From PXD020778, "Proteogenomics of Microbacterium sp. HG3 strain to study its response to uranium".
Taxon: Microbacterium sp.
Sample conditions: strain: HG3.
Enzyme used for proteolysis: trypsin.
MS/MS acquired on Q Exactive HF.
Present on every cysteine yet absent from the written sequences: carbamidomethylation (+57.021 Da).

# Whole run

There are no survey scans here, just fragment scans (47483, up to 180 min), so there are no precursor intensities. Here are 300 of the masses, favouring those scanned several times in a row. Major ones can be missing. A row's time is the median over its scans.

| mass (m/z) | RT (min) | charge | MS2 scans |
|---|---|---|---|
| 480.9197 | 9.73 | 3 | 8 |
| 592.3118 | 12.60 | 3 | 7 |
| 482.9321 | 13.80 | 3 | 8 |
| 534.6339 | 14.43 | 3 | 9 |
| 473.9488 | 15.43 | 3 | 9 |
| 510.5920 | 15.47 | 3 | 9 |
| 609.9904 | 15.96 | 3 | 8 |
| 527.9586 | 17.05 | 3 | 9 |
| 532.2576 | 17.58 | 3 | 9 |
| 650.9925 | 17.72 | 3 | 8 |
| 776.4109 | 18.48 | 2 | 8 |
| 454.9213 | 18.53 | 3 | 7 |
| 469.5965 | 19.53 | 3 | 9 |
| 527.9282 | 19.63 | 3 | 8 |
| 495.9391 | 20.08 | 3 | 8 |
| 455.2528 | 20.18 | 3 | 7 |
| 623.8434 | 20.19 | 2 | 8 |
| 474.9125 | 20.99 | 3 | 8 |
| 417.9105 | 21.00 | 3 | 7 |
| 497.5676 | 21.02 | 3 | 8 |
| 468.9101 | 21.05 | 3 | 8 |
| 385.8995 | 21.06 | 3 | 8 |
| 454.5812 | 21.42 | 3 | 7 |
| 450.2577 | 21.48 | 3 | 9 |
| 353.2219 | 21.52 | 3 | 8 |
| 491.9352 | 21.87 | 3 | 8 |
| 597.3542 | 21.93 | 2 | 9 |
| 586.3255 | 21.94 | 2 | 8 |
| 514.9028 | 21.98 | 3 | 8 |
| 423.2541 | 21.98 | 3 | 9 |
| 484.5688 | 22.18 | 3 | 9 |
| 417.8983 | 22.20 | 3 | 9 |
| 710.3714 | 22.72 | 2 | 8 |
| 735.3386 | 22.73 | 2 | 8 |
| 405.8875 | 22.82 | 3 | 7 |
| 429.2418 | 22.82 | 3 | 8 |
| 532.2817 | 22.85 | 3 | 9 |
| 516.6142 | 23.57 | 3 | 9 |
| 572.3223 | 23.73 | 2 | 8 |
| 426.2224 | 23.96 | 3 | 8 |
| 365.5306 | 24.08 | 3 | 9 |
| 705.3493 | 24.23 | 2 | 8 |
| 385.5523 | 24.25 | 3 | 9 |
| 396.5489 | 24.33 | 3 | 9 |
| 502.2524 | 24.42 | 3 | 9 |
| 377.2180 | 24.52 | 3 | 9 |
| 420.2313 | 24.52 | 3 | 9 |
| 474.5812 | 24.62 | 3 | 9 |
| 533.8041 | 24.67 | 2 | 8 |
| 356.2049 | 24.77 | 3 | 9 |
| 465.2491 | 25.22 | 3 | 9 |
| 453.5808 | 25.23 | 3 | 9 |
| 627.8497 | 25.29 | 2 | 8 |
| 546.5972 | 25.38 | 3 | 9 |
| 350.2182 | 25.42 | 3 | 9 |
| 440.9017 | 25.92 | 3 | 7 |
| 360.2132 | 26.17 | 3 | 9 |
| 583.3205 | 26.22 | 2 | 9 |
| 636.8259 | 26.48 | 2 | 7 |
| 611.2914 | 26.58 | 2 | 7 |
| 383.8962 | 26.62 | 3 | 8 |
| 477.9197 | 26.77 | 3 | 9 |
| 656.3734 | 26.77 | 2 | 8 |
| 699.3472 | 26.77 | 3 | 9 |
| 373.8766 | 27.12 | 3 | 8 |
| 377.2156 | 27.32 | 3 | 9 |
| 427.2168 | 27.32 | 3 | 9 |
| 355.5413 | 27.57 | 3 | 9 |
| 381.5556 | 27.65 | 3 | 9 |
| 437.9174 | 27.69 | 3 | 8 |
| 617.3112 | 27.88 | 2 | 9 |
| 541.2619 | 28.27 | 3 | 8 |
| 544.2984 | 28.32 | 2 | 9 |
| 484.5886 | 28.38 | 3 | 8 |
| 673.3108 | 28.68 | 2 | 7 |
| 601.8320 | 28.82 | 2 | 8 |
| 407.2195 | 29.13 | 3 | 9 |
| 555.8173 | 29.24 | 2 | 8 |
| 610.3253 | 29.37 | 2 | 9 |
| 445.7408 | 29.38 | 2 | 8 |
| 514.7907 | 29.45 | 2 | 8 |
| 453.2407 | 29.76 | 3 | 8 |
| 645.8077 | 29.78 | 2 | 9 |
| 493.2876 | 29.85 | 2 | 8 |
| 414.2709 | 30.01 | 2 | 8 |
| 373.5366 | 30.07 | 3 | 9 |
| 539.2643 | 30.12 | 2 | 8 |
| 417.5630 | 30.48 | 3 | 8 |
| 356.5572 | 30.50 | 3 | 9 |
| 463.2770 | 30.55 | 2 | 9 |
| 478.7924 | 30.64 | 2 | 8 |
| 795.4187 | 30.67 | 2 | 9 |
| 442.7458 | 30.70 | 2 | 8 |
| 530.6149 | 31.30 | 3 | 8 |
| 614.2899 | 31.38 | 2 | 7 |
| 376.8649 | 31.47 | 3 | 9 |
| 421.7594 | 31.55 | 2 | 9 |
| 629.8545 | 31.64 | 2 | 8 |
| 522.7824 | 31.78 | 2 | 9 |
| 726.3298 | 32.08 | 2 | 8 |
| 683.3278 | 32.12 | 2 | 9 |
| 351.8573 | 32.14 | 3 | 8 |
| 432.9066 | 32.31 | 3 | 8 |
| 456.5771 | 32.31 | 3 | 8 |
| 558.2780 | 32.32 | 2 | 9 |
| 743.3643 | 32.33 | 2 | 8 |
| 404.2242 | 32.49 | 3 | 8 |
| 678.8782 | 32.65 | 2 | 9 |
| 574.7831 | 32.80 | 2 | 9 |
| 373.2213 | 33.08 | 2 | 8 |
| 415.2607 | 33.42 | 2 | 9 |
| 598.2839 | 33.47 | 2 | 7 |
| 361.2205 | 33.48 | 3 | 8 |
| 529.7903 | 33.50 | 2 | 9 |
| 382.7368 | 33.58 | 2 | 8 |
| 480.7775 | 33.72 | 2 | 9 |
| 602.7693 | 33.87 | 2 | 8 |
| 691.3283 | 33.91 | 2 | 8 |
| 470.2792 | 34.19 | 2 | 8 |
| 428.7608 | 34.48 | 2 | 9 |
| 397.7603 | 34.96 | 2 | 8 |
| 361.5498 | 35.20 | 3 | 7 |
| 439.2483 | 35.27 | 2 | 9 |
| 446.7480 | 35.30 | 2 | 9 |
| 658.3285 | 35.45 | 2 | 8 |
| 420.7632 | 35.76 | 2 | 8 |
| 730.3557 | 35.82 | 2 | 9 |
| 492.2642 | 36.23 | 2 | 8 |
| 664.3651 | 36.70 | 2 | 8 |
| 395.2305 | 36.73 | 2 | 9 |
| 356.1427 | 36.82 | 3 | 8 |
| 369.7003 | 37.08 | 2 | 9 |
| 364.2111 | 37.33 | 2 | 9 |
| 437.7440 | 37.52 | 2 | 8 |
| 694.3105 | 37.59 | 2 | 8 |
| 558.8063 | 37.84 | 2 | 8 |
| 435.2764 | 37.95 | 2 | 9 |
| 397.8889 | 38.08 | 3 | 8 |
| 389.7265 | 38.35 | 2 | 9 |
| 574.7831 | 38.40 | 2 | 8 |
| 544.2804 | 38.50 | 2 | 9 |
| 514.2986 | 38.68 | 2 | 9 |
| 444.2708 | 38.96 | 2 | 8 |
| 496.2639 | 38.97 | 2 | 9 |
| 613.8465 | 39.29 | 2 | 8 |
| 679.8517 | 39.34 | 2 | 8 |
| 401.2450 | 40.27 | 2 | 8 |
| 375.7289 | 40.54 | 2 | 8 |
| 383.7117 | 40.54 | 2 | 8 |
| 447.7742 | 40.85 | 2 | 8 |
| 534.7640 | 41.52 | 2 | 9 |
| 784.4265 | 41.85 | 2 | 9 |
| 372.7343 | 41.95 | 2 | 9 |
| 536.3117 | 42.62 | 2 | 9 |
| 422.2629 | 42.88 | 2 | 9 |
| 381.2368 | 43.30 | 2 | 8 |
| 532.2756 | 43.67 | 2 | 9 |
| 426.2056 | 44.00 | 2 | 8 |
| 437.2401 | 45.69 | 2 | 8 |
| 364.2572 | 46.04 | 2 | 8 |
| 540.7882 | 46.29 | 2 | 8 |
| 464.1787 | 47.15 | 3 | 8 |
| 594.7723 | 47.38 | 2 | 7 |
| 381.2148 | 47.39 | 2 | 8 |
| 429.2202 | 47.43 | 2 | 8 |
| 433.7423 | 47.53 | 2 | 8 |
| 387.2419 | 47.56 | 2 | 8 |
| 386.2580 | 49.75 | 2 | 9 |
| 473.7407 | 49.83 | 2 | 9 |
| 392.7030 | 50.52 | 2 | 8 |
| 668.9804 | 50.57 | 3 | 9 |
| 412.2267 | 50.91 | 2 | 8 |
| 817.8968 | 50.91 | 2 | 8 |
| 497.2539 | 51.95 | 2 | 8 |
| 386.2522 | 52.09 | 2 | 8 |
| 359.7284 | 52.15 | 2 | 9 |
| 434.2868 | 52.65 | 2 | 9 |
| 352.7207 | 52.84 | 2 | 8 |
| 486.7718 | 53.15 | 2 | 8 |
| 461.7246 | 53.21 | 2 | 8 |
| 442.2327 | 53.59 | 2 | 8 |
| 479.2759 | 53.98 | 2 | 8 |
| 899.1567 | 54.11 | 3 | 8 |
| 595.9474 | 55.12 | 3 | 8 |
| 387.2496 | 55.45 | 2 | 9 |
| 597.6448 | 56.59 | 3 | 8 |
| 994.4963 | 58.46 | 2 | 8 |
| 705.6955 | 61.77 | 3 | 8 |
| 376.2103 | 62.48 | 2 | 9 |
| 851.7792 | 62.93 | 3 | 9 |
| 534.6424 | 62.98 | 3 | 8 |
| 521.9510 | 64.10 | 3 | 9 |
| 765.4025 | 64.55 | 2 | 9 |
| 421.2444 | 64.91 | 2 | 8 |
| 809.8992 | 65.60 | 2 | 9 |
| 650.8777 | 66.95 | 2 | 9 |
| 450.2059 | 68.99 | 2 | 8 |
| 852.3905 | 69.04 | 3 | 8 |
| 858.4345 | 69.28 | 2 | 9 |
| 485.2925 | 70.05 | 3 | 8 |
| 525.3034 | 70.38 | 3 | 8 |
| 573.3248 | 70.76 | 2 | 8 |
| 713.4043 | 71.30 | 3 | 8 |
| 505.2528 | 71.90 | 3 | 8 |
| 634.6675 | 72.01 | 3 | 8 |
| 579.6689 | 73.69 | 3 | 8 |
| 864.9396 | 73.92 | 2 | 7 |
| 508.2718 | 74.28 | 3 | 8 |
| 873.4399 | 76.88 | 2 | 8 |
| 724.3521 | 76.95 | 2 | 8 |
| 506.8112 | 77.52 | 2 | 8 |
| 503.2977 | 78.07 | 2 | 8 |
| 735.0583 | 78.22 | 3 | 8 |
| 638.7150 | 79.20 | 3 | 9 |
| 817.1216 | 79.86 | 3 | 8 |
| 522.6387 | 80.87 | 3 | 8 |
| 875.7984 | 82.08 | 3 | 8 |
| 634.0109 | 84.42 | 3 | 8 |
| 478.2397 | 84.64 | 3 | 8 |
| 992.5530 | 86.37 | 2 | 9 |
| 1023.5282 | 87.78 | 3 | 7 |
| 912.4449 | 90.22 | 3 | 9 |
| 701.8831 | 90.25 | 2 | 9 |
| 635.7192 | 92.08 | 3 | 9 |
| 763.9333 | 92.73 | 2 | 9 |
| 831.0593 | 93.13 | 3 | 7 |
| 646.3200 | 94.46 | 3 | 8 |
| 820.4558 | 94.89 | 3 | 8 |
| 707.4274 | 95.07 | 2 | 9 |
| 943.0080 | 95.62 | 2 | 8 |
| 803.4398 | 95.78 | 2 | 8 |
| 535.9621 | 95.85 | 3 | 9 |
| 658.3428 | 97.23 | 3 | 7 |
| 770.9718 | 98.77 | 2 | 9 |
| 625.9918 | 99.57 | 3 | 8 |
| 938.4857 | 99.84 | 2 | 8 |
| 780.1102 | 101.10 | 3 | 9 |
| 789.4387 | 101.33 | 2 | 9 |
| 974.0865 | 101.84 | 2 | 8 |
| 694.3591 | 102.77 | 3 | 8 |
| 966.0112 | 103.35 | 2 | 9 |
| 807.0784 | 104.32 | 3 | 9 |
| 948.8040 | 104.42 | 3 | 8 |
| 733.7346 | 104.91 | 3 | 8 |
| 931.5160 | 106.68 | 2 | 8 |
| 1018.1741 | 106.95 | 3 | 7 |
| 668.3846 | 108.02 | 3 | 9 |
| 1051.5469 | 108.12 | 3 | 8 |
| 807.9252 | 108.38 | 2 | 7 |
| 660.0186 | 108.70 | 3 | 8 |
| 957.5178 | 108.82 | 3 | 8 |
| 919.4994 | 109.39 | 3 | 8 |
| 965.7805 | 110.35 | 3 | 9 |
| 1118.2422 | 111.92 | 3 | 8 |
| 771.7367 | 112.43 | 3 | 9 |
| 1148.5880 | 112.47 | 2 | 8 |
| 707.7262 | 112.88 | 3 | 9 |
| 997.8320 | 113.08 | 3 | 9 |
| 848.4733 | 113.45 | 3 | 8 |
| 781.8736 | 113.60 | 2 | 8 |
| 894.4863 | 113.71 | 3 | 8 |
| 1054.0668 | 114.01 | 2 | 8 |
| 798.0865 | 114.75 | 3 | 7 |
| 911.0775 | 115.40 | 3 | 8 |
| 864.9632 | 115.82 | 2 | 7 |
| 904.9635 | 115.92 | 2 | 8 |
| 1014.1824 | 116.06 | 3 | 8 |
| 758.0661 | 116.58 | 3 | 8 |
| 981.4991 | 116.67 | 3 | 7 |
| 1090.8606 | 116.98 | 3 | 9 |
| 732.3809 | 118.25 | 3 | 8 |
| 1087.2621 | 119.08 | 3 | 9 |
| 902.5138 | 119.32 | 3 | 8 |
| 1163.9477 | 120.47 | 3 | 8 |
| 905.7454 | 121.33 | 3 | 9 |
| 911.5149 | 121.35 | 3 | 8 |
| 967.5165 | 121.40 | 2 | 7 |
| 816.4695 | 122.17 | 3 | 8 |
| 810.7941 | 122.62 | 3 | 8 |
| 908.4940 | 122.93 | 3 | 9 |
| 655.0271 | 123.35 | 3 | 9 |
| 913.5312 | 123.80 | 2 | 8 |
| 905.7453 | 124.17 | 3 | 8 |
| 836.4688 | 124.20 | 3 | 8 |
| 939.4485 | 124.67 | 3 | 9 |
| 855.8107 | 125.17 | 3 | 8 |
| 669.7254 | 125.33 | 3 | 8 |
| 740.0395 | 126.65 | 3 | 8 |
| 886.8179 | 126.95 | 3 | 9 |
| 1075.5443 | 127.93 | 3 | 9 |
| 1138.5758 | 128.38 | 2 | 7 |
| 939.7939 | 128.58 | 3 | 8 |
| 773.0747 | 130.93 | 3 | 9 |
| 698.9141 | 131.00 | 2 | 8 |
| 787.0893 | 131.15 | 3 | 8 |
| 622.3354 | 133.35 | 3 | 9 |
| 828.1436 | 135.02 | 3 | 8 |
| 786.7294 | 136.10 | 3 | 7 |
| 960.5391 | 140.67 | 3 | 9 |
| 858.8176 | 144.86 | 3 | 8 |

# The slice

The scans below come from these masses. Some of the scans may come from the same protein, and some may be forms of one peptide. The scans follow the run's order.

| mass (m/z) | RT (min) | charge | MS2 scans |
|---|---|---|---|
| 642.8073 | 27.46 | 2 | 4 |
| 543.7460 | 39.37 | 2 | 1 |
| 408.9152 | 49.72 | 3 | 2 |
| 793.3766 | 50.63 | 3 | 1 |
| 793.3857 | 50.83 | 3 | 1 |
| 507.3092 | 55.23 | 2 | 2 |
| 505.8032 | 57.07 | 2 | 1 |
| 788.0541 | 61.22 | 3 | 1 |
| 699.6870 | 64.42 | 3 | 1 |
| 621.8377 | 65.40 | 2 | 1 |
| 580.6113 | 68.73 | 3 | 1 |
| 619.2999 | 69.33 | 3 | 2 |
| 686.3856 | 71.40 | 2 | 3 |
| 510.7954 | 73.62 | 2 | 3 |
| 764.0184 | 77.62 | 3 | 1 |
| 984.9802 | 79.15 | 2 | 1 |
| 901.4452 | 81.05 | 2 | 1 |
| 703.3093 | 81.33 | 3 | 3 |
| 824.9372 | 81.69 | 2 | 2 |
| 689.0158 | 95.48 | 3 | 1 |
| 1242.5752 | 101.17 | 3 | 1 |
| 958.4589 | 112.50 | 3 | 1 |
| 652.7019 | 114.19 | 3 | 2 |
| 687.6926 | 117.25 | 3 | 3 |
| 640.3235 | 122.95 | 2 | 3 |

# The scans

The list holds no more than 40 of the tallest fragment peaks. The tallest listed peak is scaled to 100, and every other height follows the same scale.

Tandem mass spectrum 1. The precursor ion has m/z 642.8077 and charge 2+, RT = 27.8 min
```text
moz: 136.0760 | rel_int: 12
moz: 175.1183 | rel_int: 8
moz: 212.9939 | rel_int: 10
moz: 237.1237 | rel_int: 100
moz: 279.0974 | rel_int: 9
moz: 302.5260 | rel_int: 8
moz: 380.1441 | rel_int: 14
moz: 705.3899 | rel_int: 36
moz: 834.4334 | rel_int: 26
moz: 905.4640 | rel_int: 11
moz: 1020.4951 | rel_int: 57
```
Potential peptides:
1. TYDAEGTATSLR (90%)
Marked peaks:
175.1183 → y(1)
705.3899 → y(7)
834.4334 → y(8)
905.4640 → y(9)
1020.4951 → y(10)
380.1441 → b(3)
237.1237 → a(2)
279.0974 → int(YD)
136.0760 → immonium Y

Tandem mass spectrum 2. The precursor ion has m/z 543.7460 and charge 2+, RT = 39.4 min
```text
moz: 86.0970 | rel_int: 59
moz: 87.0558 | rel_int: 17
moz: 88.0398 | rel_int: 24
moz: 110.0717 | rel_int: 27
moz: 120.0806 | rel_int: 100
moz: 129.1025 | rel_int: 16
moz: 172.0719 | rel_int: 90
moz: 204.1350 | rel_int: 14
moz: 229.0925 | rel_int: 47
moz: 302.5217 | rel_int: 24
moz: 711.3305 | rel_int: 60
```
Potential peptides:
1. NGGFSFDASGK (90%)
Marked peaks:
204.1350 → y(2)
711.3305 → y(7)
172.0719 → b(2)
229.0925 → b(3)
129.1025 → y(1)-18
87.0558 → a(1)
88.0398 → immonium D
120.0806 → immonium F

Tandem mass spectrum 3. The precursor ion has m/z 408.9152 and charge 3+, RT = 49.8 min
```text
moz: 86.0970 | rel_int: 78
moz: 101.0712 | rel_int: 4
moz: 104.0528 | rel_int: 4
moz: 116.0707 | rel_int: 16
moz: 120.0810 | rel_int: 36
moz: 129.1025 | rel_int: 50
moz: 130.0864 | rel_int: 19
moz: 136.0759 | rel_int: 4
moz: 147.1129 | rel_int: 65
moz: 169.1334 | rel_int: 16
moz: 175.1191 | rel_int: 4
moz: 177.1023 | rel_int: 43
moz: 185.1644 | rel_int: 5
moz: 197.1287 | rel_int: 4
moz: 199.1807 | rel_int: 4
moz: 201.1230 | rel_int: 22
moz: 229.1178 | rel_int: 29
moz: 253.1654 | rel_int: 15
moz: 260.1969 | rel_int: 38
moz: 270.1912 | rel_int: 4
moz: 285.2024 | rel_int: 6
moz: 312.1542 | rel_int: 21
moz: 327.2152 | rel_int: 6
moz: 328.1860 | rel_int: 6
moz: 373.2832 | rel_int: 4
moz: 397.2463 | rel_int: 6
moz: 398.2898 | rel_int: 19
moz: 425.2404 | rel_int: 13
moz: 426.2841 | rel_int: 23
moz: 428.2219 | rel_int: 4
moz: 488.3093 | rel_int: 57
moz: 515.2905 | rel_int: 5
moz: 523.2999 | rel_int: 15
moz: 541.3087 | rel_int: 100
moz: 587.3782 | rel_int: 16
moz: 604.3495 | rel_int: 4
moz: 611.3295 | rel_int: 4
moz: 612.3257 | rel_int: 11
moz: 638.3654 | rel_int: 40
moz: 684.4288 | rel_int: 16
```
Potential peptides:
1. IRGVDPVDIIK (99%)
Marked peaks:
147.1129 → y(1)
260.1969 → y(2)
373.2832 → y(3)
488.3093 → y(4)
587.3782 → y(5)
684.4288 → y(6)
270.1912 → b(2)
327.2152 → b(3)
426.2841 → b(4)
541.3087 → b(5)
638.3654 → b(6)
129.1025 → y(1)-18
130.0864 → y(1)-17
253.1654 → b(2)-17
523.2999 → b(5)-18
398.2898 → a(4)
169.1334 → int(PV-28)
197.1287 → int(PV)
201.1230 → int(DI-28)
229.1178 → int(DI)
312.1542 → int(VDP)
328.1860 → int(VDI)
425.2404 → int(PVDI)
86.0970 → immonium L/I

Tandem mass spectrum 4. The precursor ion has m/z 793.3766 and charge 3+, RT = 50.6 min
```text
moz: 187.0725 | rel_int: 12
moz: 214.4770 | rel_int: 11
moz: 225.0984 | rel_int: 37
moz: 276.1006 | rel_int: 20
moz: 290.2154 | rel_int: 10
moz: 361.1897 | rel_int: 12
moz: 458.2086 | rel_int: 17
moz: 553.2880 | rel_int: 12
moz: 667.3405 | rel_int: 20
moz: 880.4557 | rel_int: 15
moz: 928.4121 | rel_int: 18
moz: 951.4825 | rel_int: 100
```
Potential peptides:
1. SHQTM[Oxidation]LDVTGNNIANVNTTGFK (90%)
Marked peaks:
553.2880 → y(5)
667.3405 → y(6)
880.4557 → y(8)
951.4825 → y(9)
225.0984 → b(2)
928.4121 → b(8)

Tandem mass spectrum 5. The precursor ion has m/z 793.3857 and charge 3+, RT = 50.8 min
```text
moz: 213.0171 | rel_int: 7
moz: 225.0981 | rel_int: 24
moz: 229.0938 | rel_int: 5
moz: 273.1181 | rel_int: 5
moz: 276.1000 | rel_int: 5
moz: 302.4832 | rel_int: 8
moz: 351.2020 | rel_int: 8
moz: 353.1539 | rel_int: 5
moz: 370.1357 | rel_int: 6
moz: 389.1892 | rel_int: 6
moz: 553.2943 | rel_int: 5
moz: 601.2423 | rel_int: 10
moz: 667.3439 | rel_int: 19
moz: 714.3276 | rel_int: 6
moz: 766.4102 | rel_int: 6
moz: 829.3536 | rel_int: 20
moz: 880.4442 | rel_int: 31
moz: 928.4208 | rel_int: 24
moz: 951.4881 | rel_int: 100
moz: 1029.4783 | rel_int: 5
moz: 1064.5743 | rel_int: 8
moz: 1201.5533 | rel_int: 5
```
The same precursor as scan 4 and at about the same time. The peaks in common include that scan's b(2), b(8), y(5), y(6), y(8) and y(9).
Potential peptides:
1. SHQTM[Oxidation]LDVTGNNIANVNTTGFK (99%)
Marked peaks:
351.2020 → y(3)
553.2943 → y(5)
667.3439 → y(6)
766.4102 → y(7)
880.4442 → y(8)
951.4881 → y(9)
1064.5743 → y(10)
225.0981 → b(2)
353.1539 → b(3)
601.2423 → b(5)
714.3276 → b(6)
829.3536 → b(7)
928.4208 → b(8)
1029.4783 → b(9)
229.0938 → int(NN)
273.1181 → int(TGN)

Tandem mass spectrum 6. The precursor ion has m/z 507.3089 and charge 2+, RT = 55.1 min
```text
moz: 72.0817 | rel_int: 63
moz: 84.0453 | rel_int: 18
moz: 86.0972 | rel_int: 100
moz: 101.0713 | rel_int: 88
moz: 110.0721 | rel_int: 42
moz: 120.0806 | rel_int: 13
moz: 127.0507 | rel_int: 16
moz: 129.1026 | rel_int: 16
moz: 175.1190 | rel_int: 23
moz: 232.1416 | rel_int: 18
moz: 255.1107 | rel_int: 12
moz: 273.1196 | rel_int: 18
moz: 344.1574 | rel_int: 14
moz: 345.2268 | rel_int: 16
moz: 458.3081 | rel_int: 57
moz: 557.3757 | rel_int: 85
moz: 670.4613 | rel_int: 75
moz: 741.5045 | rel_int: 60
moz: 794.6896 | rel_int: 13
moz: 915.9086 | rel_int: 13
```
Potential peptides:
1. GSQALVLLGR (99%)
Marked peaks:
175.1190 → y(1)
232.1416 → y(2)
345.2268 → y(3)
458.3081 → y(4)
557.3757 → y(5)
670.4613 → y(6)
741.5045 → y(7)
273.1196 → b(3)
344.1574 → b(4)
127.0507 → b(2)-18
255.1107 → b(3)-18
72.0817 → immonium V
84.0453 → immonium Q-17
86.0972 → immonium L/I
101.0713 → immonium Q

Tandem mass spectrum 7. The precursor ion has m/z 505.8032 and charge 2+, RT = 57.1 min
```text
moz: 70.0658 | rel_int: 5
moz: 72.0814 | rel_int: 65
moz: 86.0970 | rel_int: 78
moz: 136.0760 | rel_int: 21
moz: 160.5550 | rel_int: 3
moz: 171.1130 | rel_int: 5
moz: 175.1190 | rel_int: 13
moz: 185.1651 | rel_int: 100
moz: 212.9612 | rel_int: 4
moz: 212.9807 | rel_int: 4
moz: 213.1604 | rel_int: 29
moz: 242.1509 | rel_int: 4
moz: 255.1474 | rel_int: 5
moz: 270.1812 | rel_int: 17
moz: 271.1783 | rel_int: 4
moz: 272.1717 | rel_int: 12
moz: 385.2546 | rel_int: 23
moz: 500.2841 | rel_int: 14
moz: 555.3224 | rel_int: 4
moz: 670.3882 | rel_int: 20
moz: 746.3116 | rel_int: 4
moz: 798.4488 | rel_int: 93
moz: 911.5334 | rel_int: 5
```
Potential peptides:
1. VLGAGIDLPR (99%)
Marked peaks:
175.1190 → y(1)
272.1717 → y(2)
385.2546 → y(3)
500.2841 → y(4)
670.3882 → y(6)
798.4488 → y(8)
911.5334 → y(9)
213.1604 → b(2)
270.1812 → b(3)
255.1474 → y(2)-17
185.1651 → a(2)
171.1130 → int(LG)
242.1509 → int(LGA)
70.0658 → immonium P
72.0814 → immonium V
86.0970 → immonium L/I

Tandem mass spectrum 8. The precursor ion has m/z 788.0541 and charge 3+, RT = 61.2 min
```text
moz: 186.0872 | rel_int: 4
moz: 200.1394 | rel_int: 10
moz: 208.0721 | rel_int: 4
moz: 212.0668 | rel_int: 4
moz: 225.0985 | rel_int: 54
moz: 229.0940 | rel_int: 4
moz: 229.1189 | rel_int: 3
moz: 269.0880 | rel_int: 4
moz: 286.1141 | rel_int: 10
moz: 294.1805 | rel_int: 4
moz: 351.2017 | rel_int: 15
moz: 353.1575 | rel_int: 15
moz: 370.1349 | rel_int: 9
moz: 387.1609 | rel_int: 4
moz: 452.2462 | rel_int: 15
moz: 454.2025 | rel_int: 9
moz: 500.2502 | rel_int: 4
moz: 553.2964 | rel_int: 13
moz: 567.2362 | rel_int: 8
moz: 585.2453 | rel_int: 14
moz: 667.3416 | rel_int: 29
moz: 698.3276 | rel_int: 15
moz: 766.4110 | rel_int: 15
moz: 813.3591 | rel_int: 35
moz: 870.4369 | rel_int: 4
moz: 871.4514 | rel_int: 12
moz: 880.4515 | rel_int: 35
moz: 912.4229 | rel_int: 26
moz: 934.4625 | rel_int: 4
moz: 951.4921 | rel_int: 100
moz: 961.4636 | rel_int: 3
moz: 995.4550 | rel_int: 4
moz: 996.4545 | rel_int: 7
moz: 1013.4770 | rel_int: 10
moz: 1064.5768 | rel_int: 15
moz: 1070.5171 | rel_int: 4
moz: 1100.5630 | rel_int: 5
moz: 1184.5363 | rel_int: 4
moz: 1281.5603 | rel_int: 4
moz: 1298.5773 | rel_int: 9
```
Against scan 4, the neutral mass is about 15.97 Da lighter. Recurring here: scan 4's b(2), y(5), y(6), y(8) and y(9).
Potential peptides:
1. SHQTMLDVTGNNIANVNTTGFK (99%)
Marked peaks:
294.1805 → y(2)
351.2017 → y(3)
452.2462 → y(4)
553.2964 → y(5)
667.3416 → y(6)
766.4110 → y(7)
880.4515 → y(8)
951.4921 → y(9)
1064.5768 → y(10)
225.0985 → b(2)
353.1575 → b(3)
454.2025 → b(4)
585.2453 → b(5)
698.3276 → b(6)
813.3591 → b(7)
912.4229 → b(8)
1013.4770 → b(9)
1184.5363 → b(11)
1298.5773 → b(12)
934.4625 → y(9)-17
567.2362 → b(5)-18
995.4550 → b(9)-18
996.4545 → b(9)-17
1281.5603 → b(12)-17
186.0872 → int(AN)
229.0940 → int(NN)
229.1189 → int(LD)
286.1141 → int(GNN)
387.1609 → int(TGNN)

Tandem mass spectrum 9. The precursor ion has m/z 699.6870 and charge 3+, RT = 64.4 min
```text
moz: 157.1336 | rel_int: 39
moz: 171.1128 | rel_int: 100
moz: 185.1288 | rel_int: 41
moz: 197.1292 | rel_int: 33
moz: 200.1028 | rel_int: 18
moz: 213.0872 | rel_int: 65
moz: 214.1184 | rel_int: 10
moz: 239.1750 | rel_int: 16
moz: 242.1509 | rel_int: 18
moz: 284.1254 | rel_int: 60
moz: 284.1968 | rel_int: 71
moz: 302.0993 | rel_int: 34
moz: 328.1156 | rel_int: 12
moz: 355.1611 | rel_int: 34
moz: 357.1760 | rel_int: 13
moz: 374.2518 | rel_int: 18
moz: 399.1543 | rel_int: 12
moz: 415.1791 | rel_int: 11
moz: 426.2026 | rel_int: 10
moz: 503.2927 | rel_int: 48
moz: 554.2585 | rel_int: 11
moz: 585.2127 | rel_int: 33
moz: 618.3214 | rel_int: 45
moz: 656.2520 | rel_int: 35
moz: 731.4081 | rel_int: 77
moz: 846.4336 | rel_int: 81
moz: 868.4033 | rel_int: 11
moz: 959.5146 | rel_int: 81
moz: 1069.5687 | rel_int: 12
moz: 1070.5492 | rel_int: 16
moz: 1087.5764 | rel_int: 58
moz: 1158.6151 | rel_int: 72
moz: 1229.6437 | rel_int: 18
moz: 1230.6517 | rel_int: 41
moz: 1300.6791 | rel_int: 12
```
Potential peptides:
1. LGLADDPDAAAQIDLDEARK (50%)
2. LGLADDPDAAAQLDLDEARK (50%)
Marked peaks (best match):
374.2518 → y(3)
503.2927 → y(4)
618.3214 → y(5)
731.4081 → y(6)
846.4336 → y(7)
959.5146 → y(8)
1087.5764 → y(9)
1158.6151 → y(10)
1229.6437 → y(11)
1300.6791 → y(12)
171.1128 → b(2)
284.1968 → b(3)
868.4033 → b(9)
1069.5687 → y(9)-18
1070.5492 → y(9)-17
157.1336 → int(LA-28)
185.1288 → int(LA)
200.1028 → int(AQ)
213.0872 → int(DP)
214.1184 → int(AAA)
242.1509 → int(QI)
284.1254 → int(PDA)
302.0993 → int(ADD)
328.1156 → int(DDP)
355.1611 → int(PDAA)
357.1760 → int(QID)
399.1543 → int(ADDP)
415.1791 → int(LADD)
554.2585 → int(PDAAAQ)

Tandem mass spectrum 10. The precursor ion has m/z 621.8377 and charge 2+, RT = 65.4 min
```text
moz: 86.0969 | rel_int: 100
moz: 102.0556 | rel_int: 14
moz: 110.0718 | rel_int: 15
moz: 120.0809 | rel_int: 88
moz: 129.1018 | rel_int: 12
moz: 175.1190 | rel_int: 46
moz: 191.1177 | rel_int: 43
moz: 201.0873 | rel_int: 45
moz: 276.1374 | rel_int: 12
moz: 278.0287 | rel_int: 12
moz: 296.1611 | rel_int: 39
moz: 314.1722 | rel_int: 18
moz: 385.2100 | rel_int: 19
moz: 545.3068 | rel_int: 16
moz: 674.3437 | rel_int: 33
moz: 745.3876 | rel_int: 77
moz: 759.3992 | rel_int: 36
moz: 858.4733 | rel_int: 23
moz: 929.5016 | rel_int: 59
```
Potential peptides:
1. EALAIAEIAGER (99%)
Marked peaks:
175.1190 → y(1)
545.3068 → y(5)
674.3437 → y(6)
745.3876 → y(7)
858.4733 → y(8)
929.5016 → y(9)
201.0873 → b(2)
314.1722 → b(3)
385.2100 → b(4)
296.1611 → b(3)-18
102.0556 → a(1)
86.0969 → immonium L/I

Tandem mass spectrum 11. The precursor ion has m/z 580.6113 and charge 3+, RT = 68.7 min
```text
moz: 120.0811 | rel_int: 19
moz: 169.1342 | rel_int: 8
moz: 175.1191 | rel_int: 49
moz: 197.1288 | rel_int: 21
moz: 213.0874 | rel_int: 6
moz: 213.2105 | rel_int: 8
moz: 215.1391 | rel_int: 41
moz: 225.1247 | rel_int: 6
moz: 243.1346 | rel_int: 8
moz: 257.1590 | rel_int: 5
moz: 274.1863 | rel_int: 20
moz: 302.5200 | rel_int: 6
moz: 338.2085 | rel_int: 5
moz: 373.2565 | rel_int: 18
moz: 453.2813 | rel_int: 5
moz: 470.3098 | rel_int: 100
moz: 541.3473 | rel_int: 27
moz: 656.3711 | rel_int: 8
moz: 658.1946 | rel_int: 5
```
Potential peptides: not identified

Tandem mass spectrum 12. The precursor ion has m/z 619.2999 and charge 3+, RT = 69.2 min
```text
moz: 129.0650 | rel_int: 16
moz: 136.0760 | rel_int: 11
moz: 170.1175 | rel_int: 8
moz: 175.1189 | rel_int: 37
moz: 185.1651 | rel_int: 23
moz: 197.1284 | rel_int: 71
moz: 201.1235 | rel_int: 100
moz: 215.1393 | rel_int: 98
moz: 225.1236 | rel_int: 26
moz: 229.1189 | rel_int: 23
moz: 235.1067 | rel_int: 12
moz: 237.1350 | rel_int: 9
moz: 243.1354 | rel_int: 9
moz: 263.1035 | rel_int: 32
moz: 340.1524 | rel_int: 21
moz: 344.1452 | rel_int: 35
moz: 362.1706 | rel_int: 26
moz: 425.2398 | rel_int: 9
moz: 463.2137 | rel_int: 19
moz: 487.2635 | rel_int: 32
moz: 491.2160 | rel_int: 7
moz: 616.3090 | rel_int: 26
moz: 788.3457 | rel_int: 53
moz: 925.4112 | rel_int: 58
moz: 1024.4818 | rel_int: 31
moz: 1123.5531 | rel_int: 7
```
Potential peptides:
1. EIDIDFVVHGDEGPGTR (99%)
Marked peaks:
175.1189 → y(1)
487.2635 → y(5)
616.3090 → y(6)
788.3457 → y(8)
925.4112 → y(9)
463.2137 → y(9)^2
1024.4818 → y(10)
1123.5531 → y(11)
243.1354 → b(2)
225.1236 → b(2)-18
340.1524 → b(3)-18
215.1393 → a(2)
201.1235 → int(ID-28)
229.1189 → int(ID)
235.1067 → int(DF-28)
237.1350 → int(VH)
263.1035 → int(DF)
344.1452 → int(DID)
362.1706 → int(DFV)
491.2160 → int(DIDF)

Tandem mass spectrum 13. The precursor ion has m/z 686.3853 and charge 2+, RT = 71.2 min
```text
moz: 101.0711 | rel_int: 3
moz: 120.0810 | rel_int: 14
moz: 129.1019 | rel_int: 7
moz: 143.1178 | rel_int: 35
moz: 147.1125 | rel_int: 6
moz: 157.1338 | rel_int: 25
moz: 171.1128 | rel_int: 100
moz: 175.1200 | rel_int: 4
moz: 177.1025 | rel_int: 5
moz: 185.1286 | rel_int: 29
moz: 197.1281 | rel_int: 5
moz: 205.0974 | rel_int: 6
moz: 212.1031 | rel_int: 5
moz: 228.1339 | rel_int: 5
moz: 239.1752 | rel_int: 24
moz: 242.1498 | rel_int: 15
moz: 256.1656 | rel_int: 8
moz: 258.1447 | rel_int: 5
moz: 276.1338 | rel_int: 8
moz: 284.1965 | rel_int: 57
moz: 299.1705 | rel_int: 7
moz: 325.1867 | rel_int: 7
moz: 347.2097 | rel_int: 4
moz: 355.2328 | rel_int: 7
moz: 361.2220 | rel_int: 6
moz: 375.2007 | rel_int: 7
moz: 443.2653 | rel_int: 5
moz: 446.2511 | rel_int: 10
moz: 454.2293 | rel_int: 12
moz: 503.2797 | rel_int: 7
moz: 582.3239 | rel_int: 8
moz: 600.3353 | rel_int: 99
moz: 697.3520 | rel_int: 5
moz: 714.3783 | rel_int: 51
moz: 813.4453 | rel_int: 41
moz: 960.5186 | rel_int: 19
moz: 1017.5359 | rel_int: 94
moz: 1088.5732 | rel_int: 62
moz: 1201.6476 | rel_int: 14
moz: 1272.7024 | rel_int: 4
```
Potential peptides:
1. VALAGFVNPGGLEK (99%)
Marked peaks:
147.1125 → y(1)
503.2797 → y(5)
600.3353 → y(6)
714.3783 → y(7)
813.4453 → y(8)
960.5186 → y(9)
1017.5359 → y(10)
1088.5732 → y(11)
1201.6476 → y(12)
1272.7024 → y(13)
171.1128 → b(2)
284.1965 → b(3)
355.2328 → b(4)
129.1019 → y(1)-18
258.1447 → y(2)-18
582.3239 → y(6)-18
697.3520 → y(7)-17
143.1178 → a(2)
157.1338 → int(AL-28)
177.1025 → int(GF-28)
185.1286 → int(AL)
205.0974 → int(GF)
212.1031 → int(NP)
228.1339 → int(GGL)
242.1498 → int(LAG)
256.1656 → int(ALA)
276.1338 → int(AGF)
325.1867 → int(PGGL)
375.2007 → int(AGFV)
454.2293 → int(PGGLE)
120.0810 → immonium F

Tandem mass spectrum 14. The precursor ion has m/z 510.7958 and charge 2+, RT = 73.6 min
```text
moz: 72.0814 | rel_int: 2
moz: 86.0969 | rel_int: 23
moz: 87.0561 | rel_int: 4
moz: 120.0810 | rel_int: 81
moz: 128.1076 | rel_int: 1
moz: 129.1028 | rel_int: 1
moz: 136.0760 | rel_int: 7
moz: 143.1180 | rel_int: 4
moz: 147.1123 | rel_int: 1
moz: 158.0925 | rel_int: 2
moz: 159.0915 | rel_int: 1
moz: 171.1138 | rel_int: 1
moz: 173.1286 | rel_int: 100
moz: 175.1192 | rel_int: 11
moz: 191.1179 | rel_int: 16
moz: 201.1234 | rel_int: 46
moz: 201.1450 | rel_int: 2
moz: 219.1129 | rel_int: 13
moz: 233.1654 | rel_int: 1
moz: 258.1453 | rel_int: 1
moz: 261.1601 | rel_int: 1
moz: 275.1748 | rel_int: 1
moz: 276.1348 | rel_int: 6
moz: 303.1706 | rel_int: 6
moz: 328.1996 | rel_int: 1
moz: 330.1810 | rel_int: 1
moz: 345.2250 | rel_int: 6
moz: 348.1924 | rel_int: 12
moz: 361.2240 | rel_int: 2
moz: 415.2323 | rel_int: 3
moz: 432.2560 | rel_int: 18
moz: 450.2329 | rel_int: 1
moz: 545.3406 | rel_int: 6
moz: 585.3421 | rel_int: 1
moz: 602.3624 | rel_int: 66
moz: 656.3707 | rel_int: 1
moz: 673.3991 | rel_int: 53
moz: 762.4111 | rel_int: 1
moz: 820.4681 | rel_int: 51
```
Potential peptides:
1. SLFAGISGLR (99%)
Marked peaks:
175.1192 → y(1)
345.2250 → y(3)
432.2560 → y(4)
545.3406 → y(5)
602.3624 → y(6)
673.3991 → y(7)
820.4681 → y(8)
201.1234 → b(2)
348.1924 → b(3)
158.0925 → y(1)-17
328.1996 → y(3)-17
415.2323 → y(4)-17
656.3707 → y(7)-17
330.1810 → b(3)-18
173.1286 → a(2)
143.1180 → int(GI-28)
171.1138 → int(GI)
191.1179 → int(FA-28)
219.1129 → int(FA)
233.1654 → int(LF-28)
258.1453 → int(GIS)
261.1601 → int(LF)
276.1348 → int(FAG)
86.0969 → immonium L/I
120.0810 → immonium F

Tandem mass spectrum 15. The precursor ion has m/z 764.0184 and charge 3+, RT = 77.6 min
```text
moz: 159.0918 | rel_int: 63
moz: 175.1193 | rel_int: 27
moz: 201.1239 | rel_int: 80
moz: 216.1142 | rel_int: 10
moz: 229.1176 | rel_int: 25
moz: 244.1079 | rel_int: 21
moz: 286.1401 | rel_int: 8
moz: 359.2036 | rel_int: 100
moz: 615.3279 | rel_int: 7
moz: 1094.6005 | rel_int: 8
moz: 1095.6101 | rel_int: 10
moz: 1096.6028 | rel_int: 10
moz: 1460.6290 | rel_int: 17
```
Potential peptides:
1. DLGWTDEQQEDPFRVDPSR (60%)
Marked peaks:
175.1193 → y(1)
359.2036 → y(3)
229.1176 → b(2)
286.1401 → b(3)
201.1239 → a(2)
216.1142 → int(GW-28)
244.1079 → int(GW)
615.3279 → int(PFRVD)
159.0918 → immonium W

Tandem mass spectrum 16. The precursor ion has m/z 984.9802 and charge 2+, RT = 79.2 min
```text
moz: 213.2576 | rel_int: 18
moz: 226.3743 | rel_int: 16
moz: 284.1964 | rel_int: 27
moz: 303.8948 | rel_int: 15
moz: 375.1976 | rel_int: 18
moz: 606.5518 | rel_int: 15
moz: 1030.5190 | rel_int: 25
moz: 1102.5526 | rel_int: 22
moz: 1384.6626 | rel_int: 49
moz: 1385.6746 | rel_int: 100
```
Potential peptides:
1. LGLADDPDAAAQIDLDEAR (30%)
2. LGLADDPDAAAQLDLDEAR (30%)
Marked peaks (best match):
375.1976 → y(3)
1030.5190 → y(9)
1384.6626 → y(13)
284.1964 → b(3)

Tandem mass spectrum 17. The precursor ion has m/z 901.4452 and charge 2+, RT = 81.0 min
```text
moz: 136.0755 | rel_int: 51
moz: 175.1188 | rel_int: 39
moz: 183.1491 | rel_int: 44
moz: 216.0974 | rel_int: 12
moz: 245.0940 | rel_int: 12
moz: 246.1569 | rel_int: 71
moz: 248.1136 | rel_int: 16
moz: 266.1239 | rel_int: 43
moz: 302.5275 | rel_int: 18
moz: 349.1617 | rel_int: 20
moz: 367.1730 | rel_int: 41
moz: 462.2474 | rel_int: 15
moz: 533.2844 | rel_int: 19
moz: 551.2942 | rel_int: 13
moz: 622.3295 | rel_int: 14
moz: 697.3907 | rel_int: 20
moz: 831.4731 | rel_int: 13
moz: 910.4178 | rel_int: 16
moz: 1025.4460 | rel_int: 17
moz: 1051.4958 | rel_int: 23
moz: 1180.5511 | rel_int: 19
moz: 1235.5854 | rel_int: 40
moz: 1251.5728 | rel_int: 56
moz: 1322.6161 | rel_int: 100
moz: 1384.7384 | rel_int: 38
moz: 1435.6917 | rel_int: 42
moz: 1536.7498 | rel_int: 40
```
Potential peptides:
1. GAHTLAAEATELFEDAR (90%)
Marked peaks:
175.1188 → y(1)
246.1569 → y(2)
1051.4958 → y(9)
1180.5511 → y(10)
1251.5728 → y(11)
1322.6161 → y(12)
1435.6917 → y(13)
1536.7498 → y(14)
266.1239 → b(3)
367.1730 → b(4)
551.2942 → b(6)
622.3295 → b(7)
248.1136 → b(3)-18
349.1617 → b(4)-18
462.2474 → b(5)-18
533.2844 → b(6)-18

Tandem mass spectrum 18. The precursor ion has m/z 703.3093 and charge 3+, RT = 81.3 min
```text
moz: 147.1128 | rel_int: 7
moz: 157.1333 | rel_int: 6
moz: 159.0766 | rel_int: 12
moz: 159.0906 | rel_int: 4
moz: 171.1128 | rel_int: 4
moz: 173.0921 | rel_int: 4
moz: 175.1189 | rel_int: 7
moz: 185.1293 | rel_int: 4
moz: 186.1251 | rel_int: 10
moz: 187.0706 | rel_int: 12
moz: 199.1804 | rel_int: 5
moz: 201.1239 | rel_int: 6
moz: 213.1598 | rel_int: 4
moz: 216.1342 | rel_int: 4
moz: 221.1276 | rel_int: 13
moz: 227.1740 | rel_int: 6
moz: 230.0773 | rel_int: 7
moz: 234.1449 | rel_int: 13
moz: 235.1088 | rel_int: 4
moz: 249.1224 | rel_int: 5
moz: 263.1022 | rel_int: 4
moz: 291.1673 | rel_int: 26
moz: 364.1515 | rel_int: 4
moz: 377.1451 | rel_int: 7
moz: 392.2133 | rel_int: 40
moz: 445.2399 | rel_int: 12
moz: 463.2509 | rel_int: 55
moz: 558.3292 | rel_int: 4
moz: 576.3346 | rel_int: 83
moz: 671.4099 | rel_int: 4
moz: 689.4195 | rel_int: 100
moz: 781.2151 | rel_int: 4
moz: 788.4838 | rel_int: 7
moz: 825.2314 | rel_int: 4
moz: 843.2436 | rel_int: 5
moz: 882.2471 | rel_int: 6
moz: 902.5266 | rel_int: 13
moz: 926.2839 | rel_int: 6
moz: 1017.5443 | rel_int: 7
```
Potential peptides: not identified

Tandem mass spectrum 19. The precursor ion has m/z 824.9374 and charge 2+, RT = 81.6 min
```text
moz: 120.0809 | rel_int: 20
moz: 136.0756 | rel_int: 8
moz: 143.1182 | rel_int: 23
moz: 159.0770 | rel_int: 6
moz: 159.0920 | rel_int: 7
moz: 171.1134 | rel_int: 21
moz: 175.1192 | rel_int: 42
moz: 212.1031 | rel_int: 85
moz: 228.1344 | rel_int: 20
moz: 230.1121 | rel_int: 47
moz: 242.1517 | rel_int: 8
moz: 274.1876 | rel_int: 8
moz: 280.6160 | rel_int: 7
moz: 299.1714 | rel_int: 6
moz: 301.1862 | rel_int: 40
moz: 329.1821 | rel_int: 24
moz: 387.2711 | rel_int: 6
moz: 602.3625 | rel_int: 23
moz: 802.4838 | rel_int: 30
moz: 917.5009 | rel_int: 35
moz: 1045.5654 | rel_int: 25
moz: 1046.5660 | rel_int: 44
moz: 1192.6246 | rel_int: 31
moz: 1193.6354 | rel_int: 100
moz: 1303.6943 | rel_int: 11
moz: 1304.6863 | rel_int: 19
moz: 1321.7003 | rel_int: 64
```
Potential peptides:
1. ASAVQFQDSLSQLVR (99%)
Marked peaks:
175.1192 → y(1)
274.1876 → y(2)
387.2711 → y(3)
602.3625 → y(5)
802.4838 → y(7)
917.5009 → y(8)
1045.5654 → y(9)
1192.6246 → y(10)
159.0770 → b(2)
230.1121 → b(3)
329.1821 → b(4)
212.1031 → b(3)-18
301.1862 → a(4)
143.1182 → int(AV-28)
171.1134 → int(AV)
228.1344 → int(VQ)
242.1517 → int(QL)
299.1714 → int(AVQ)
120.0809 → immonium F

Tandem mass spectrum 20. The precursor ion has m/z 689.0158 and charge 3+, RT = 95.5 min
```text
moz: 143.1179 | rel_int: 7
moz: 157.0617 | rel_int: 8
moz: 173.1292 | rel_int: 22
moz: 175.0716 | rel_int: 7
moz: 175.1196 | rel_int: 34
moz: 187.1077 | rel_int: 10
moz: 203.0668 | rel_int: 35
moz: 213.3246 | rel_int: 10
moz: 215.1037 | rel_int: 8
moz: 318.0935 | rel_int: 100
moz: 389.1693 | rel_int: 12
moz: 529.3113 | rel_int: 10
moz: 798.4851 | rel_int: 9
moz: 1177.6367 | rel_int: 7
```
Potential peptides:
1. SDDVLAGFAEFDLRPGSIR (90%)
Marked peaks:
175.1196 → y(1)
529.3113 → y(5)
203.0668 → b(2)
318.0935 → b(3)
175.0716 → a(2)
187.1077 → int(DV-28)
215.1037 → int(DV)

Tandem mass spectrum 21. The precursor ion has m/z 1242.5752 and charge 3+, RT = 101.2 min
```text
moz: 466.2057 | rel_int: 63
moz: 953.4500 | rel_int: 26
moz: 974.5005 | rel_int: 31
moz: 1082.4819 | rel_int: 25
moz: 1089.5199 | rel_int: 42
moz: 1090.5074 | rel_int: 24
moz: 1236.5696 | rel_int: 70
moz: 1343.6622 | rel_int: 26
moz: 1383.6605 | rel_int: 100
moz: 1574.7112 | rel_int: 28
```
Potential peptides:
1. AGHEAPYNIELFSGSPDDANSAVFFN[Deamidated]GAM[Oxidation]DVLQPK (60%)
Marked peaks:
974.5005 → y(9)
1089.5199 → y(10)
1236.5696 → y(11)
1383.6605 → y(12)
466.2057 → b(5)
953.4500 → b(9)
1082.4819 → b(10)

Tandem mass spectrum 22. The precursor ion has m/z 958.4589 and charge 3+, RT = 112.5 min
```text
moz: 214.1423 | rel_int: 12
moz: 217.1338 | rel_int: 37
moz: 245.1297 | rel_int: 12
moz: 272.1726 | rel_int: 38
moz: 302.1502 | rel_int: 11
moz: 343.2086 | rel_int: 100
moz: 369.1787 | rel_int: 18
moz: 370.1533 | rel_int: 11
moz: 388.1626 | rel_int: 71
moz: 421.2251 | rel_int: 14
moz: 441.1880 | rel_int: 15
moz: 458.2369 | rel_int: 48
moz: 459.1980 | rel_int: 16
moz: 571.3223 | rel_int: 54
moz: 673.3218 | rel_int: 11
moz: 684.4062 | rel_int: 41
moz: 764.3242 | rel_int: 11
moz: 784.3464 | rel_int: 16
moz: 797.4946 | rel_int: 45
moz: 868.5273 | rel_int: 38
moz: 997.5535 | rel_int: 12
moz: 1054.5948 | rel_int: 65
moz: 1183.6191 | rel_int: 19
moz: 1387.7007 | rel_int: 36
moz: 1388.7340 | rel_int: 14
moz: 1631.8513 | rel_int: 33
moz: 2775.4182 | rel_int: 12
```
Potential peptides:
1. NSWAPVGDTEGQPFGFEGEALLIDAPR (99%)
Marked peaks:
272.1726 → y(2)
343.2086 → y(3)
458.2369 → y(4)
571.3223 → y(5)
684.4062 → y(6)
797.4946 → y(7)
868.5273 → y(8)
997.5535 → y(9)
1054.5948 → y(10)
1183.6191 → y(11)
1631.8513 → y(15)
388.1626 → b(3)
459.1980 → b(4)
370.1533 → b(3)-18
441.1880 → b(4)-18
217.1338 → int(PF-28)
245.1297 → int(PF)
302.1502 → int(PFG)
369.1787 → int(PVGD)

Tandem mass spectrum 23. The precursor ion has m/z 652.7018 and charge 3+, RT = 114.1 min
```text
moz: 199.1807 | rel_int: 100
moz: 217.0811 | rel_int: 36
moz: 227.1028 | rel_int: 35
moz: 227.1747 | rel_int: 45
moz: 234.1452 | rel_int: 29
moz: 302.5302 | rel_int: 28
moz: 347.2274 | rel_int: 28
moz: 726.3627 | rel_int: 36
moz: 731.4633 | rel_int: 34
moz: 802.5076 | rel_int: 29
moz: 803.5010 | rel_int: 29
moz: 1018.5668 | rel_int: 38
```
Potential peptides:
1. LLASDPELVSEATALVLSK (90%)
Marked peaks:
234.1452 → y(2)
347.2274 → y(3)
731.4633 → y(7)
802.5076 → y(8)
1018.5668 → y(10)
227.1747 → b(2)
726.3627 → b(7)
199.1807 → a(2)
217.0811 → int(SE)
227.1028 → int(PE)

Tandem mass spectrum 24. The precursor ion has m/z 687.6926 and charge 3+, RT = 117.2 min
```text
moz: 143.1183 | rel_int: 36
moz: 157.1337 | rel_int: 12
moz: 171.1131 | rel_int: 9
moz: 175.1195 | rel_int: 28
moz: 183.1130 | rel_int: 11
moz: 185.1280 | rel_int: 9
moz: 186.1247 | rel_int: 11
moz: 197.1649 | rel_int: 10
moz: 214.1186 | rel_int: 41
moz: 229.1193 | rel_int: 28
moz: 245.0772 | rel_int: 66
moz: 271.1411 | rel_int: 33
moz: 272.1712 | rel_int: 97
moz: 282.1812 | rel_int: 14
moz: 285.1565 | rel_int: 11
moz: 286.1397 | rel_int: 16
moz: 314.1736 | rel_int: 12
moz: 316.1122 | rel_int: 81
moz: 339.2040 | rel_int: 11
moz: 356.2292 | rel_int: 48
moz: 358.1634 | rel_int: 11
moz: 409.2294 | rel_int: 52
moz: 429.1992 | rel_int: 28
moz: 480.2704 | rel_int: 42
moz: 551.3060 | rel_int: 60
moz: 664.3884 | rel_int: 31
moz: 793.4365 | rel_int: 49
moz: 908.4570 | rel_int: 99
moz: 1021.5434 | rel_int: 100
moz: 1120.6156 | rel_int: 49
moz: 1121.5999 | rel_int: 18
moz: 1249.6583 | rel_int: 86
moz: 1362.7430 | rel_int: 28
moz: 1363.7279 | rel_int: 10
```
Potential peptides:
1. GGVGLDEAIEVIDELAAHPR (99%)
Marked peaks:
175.1195 → y(1)
272.1712 → y(2)
409.2294 → y(3)
480.2704 → y(4)
551.3060 → y(5)
664.3884 → y(6)
793.4365 → y(7)
908.4570 → y(8)
1021.5434 → y(9)
1120.6156 → y(10)
1249.6583 → y(11)
1362.7430 → y(12)
214.1186 → b(3)
271.1411 → b(4)
186.1247 → a(3)
143.1183 → int(GL-28)
157.1337 → int(AI-28)
171.1131 → int(GL)
185.1280 → int(AI)
229.1193 → int(LD)
245.0772 → int(DE)
286.1397 → int(GLD)
314.1736 → int(EAI)
316.1122 → int(DEA)
358.1634 → int(LDE)
429.1992 → int(LDEA)

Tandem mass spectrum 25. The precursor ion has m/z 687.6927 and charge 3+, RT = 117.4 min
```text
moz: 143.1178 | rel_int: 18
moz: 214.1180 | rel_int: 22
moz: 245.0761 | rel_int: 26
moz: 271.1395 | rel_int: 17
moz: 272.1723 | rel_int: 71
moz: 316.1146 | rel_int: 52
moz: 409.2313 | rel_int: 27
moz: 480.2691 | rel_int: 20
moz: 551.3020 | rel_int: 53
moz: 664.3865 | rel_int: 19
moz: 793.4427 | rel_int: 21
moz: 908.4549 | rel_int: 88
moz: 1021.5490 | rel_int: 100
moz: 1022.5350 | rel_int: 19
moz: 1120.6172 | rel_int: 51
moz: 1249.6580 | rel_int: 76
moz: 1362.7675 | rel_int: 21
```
Same precursor as scan 24 and at about the same time. The peaks in common include that scan's y(4), y(5), y(6), y(7), y(8), y(9), y(10) and y(11).
Potential peptides:
1. GGVGLDEAIEVIDELAAHPR (99%)
Marked peaks:
272.1723 → y(2)
409.2313 → y(3)
480.2691 → y(4)
551.3020 → y(5)
664.3865 → y(6)
793.4427 → y(7)
908.4549 → y(8)
1021.5490 → y(9)
1120.6172 → y(10)
1249.6580 → y(11)
214.1180 → b(3)
271.1395 → b(4)
1022.5350 → b(11)-18
245.0761 → int(DE)
316.1146 → int(DEA)

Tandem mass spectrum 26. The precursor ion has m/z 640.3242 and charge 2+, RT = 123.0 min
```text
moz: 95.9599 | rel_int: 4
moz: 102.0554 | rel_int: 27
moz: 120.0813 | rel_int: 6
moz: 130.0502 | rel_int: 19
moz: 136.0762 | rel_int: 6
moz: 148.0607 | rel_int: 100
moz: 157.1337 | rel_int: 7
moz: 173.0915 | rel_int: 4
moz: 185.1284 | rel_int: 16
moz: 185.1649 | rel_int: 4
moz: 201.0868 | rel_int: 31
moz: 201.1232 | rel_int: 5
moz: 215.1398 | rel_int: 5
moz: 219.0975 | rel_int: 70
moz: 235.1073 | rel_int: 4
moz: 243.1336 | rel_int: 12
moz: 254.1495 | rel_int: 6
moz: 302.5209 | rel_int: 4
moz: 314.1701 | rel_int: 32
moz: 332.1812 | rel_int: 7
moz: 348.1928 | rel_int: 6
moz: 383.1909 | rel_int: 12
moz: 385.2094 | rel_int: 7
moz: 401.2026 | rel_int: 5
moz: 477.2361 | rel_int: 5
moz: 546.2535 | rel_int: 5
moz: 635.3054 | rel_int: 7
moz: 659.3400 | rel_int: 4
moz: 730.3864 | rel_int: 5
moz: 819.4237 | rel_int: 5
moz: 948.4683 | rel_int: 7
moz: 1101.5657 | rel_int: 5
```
Potential peptides:
1. ASLEAYLAELAE (98%)
Marked peaks:
148.0607 → y(1)
219.0975 → y(2)
332.1812 → y(3)
401.2026 → b(4)
635.3054 → b(6)
819.4237 → b(8)
948.4683 → b(9)
130.0502 → y(1)-18
201.0868 → y(2)-18
314.1701 → y(3)-18
254.1495 → b(3)-18
383.1909 → b(4)-18
157.1337 → int(LA-28)
185.1284 → int(LA)
201.1232 → int(SL)
215.1398 → int(LE-28)
235.1073 → int(AY)
243.1336 → int(LE)
348.1928 → int(AYL)
385.2094 → int(AELA)
477.2361 → int(LEAY)
102.0554 → immonium E
136.0762 → immonium Y

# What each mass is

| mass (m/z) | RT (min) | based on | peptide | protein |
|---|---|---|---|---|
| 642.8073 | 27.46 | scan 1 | TYDAEGTATSLR | Flagellar hook protein FlgE (A0AAJ5VCW1) |
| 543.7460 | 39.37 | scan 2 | NGGFSFDASGK | Flagellar hook protein FlgE (A0AAJ5VCW1) |
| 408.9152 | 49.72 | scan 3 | IRGVDPVDIIK | Thiamine pyrophosphate-dependent dehydrogenase E1 component subunit alpha (A0ACD4B616) |
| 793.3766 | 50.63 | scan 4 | SHQTM[Oxidation]LDVTGNNIANVNTTGFK | Flagellar hook protein FlgE (A0AAJ5VCW1) |
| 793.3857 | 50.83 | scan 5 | SHQTM[Oxidation]LDVTGNNIANVNTTGFK | Flagellar hook protein FlgE (A0AAJ5VCW1) |
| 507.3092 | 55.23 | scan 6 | GSQALVLLGR | - |
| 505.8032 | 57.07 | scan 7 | VLGAGIDLPR | Cysteine desulfurase (A0AAJ5VCG9) |
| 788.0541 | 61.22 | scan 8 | SHQTMLDVTGNNIANVNTTGFK | Flagellar hook protein FlgE (A0AAJ5VCW1) |
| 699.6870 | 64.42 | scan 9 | LGLADDPDAAAQIDLDEARK (I or L uncertain) | DUF1844 domain-containing protein (A0A4Y4B391) |
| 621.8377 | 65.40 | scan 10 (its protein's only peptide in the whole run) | EALAIAEIAGER | mnmA (rests on one peptide) |
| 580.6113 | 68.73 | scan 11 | unknown | - |
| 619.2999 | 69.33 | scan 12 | EIDIDFVVHGDEGPGTR | - |
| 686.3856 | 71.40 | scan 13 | VALAGFVNPGGLEK | Flagellar hook protein FlgE (A0AAJ5VCW1) |
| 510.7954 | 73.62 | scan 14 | SLFAGISGLR | Flagellar hook protein FlgE (A0AAJ5VCW1) |
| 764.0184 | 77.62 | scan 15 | DLGWTDEQQEDPFRVDPSR (uncertain) | - |
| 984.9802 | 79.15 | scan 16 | LGLADDPDAAAQIDLDEAR (only a guess) | DUF1844 domain-containing protein (A0A4Y4B391), if the peptide is right |
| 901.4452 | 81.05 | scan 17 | GAHTLAAEATELFEDAR | Cysteine desulfurase (A0AAJ5VCG9) |
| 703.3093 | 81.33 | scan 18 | unknown | - |
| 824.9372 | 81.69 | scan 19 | ASAVQFQDSLSQLVR | Flagellar hook protein FlgE (A0AAJ5VCW1) |
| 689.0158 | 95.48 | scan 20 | SDDVLAGFAEFDLRPGSIR | - |
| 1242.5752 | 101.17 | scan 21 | AGHEAPYNIELFSGSPDDANSAVFFN[Deamidated]GAM[Oxidation]DVLQPK (uncertain) | - |
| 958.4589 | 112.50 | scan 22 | NSWAPVGDTEGQPFGFEGEALLIDAPR | - |
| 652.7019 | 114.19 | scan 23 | LLASDPELVSEATALVLSK | - |
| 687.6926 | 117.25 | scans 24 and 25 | GGVGLDEAIEVIDELAAHPR | - |
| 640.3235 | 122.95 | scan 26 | ASLEAYLAELAE | - |

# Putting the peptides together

- Scans 1, 2, 4, 5, 8, 13, 14 and 19: 6 peptides of Flagellar hook protein FlgE (PWF71_04365, A0AAJ5VCW1, Microbacterium maritypicum). These scans cover residues 4-50, 115-125, 191-202 and 297-310 of its 386 residues.
- Scans 7 and 17: 2 peptides of Cysteine desulfurase (PWF71_03340, A0AAJ5VCG9, Microbacterium maritypicum). These scans cover residues 70-86 and 348-357 of its 435 residues.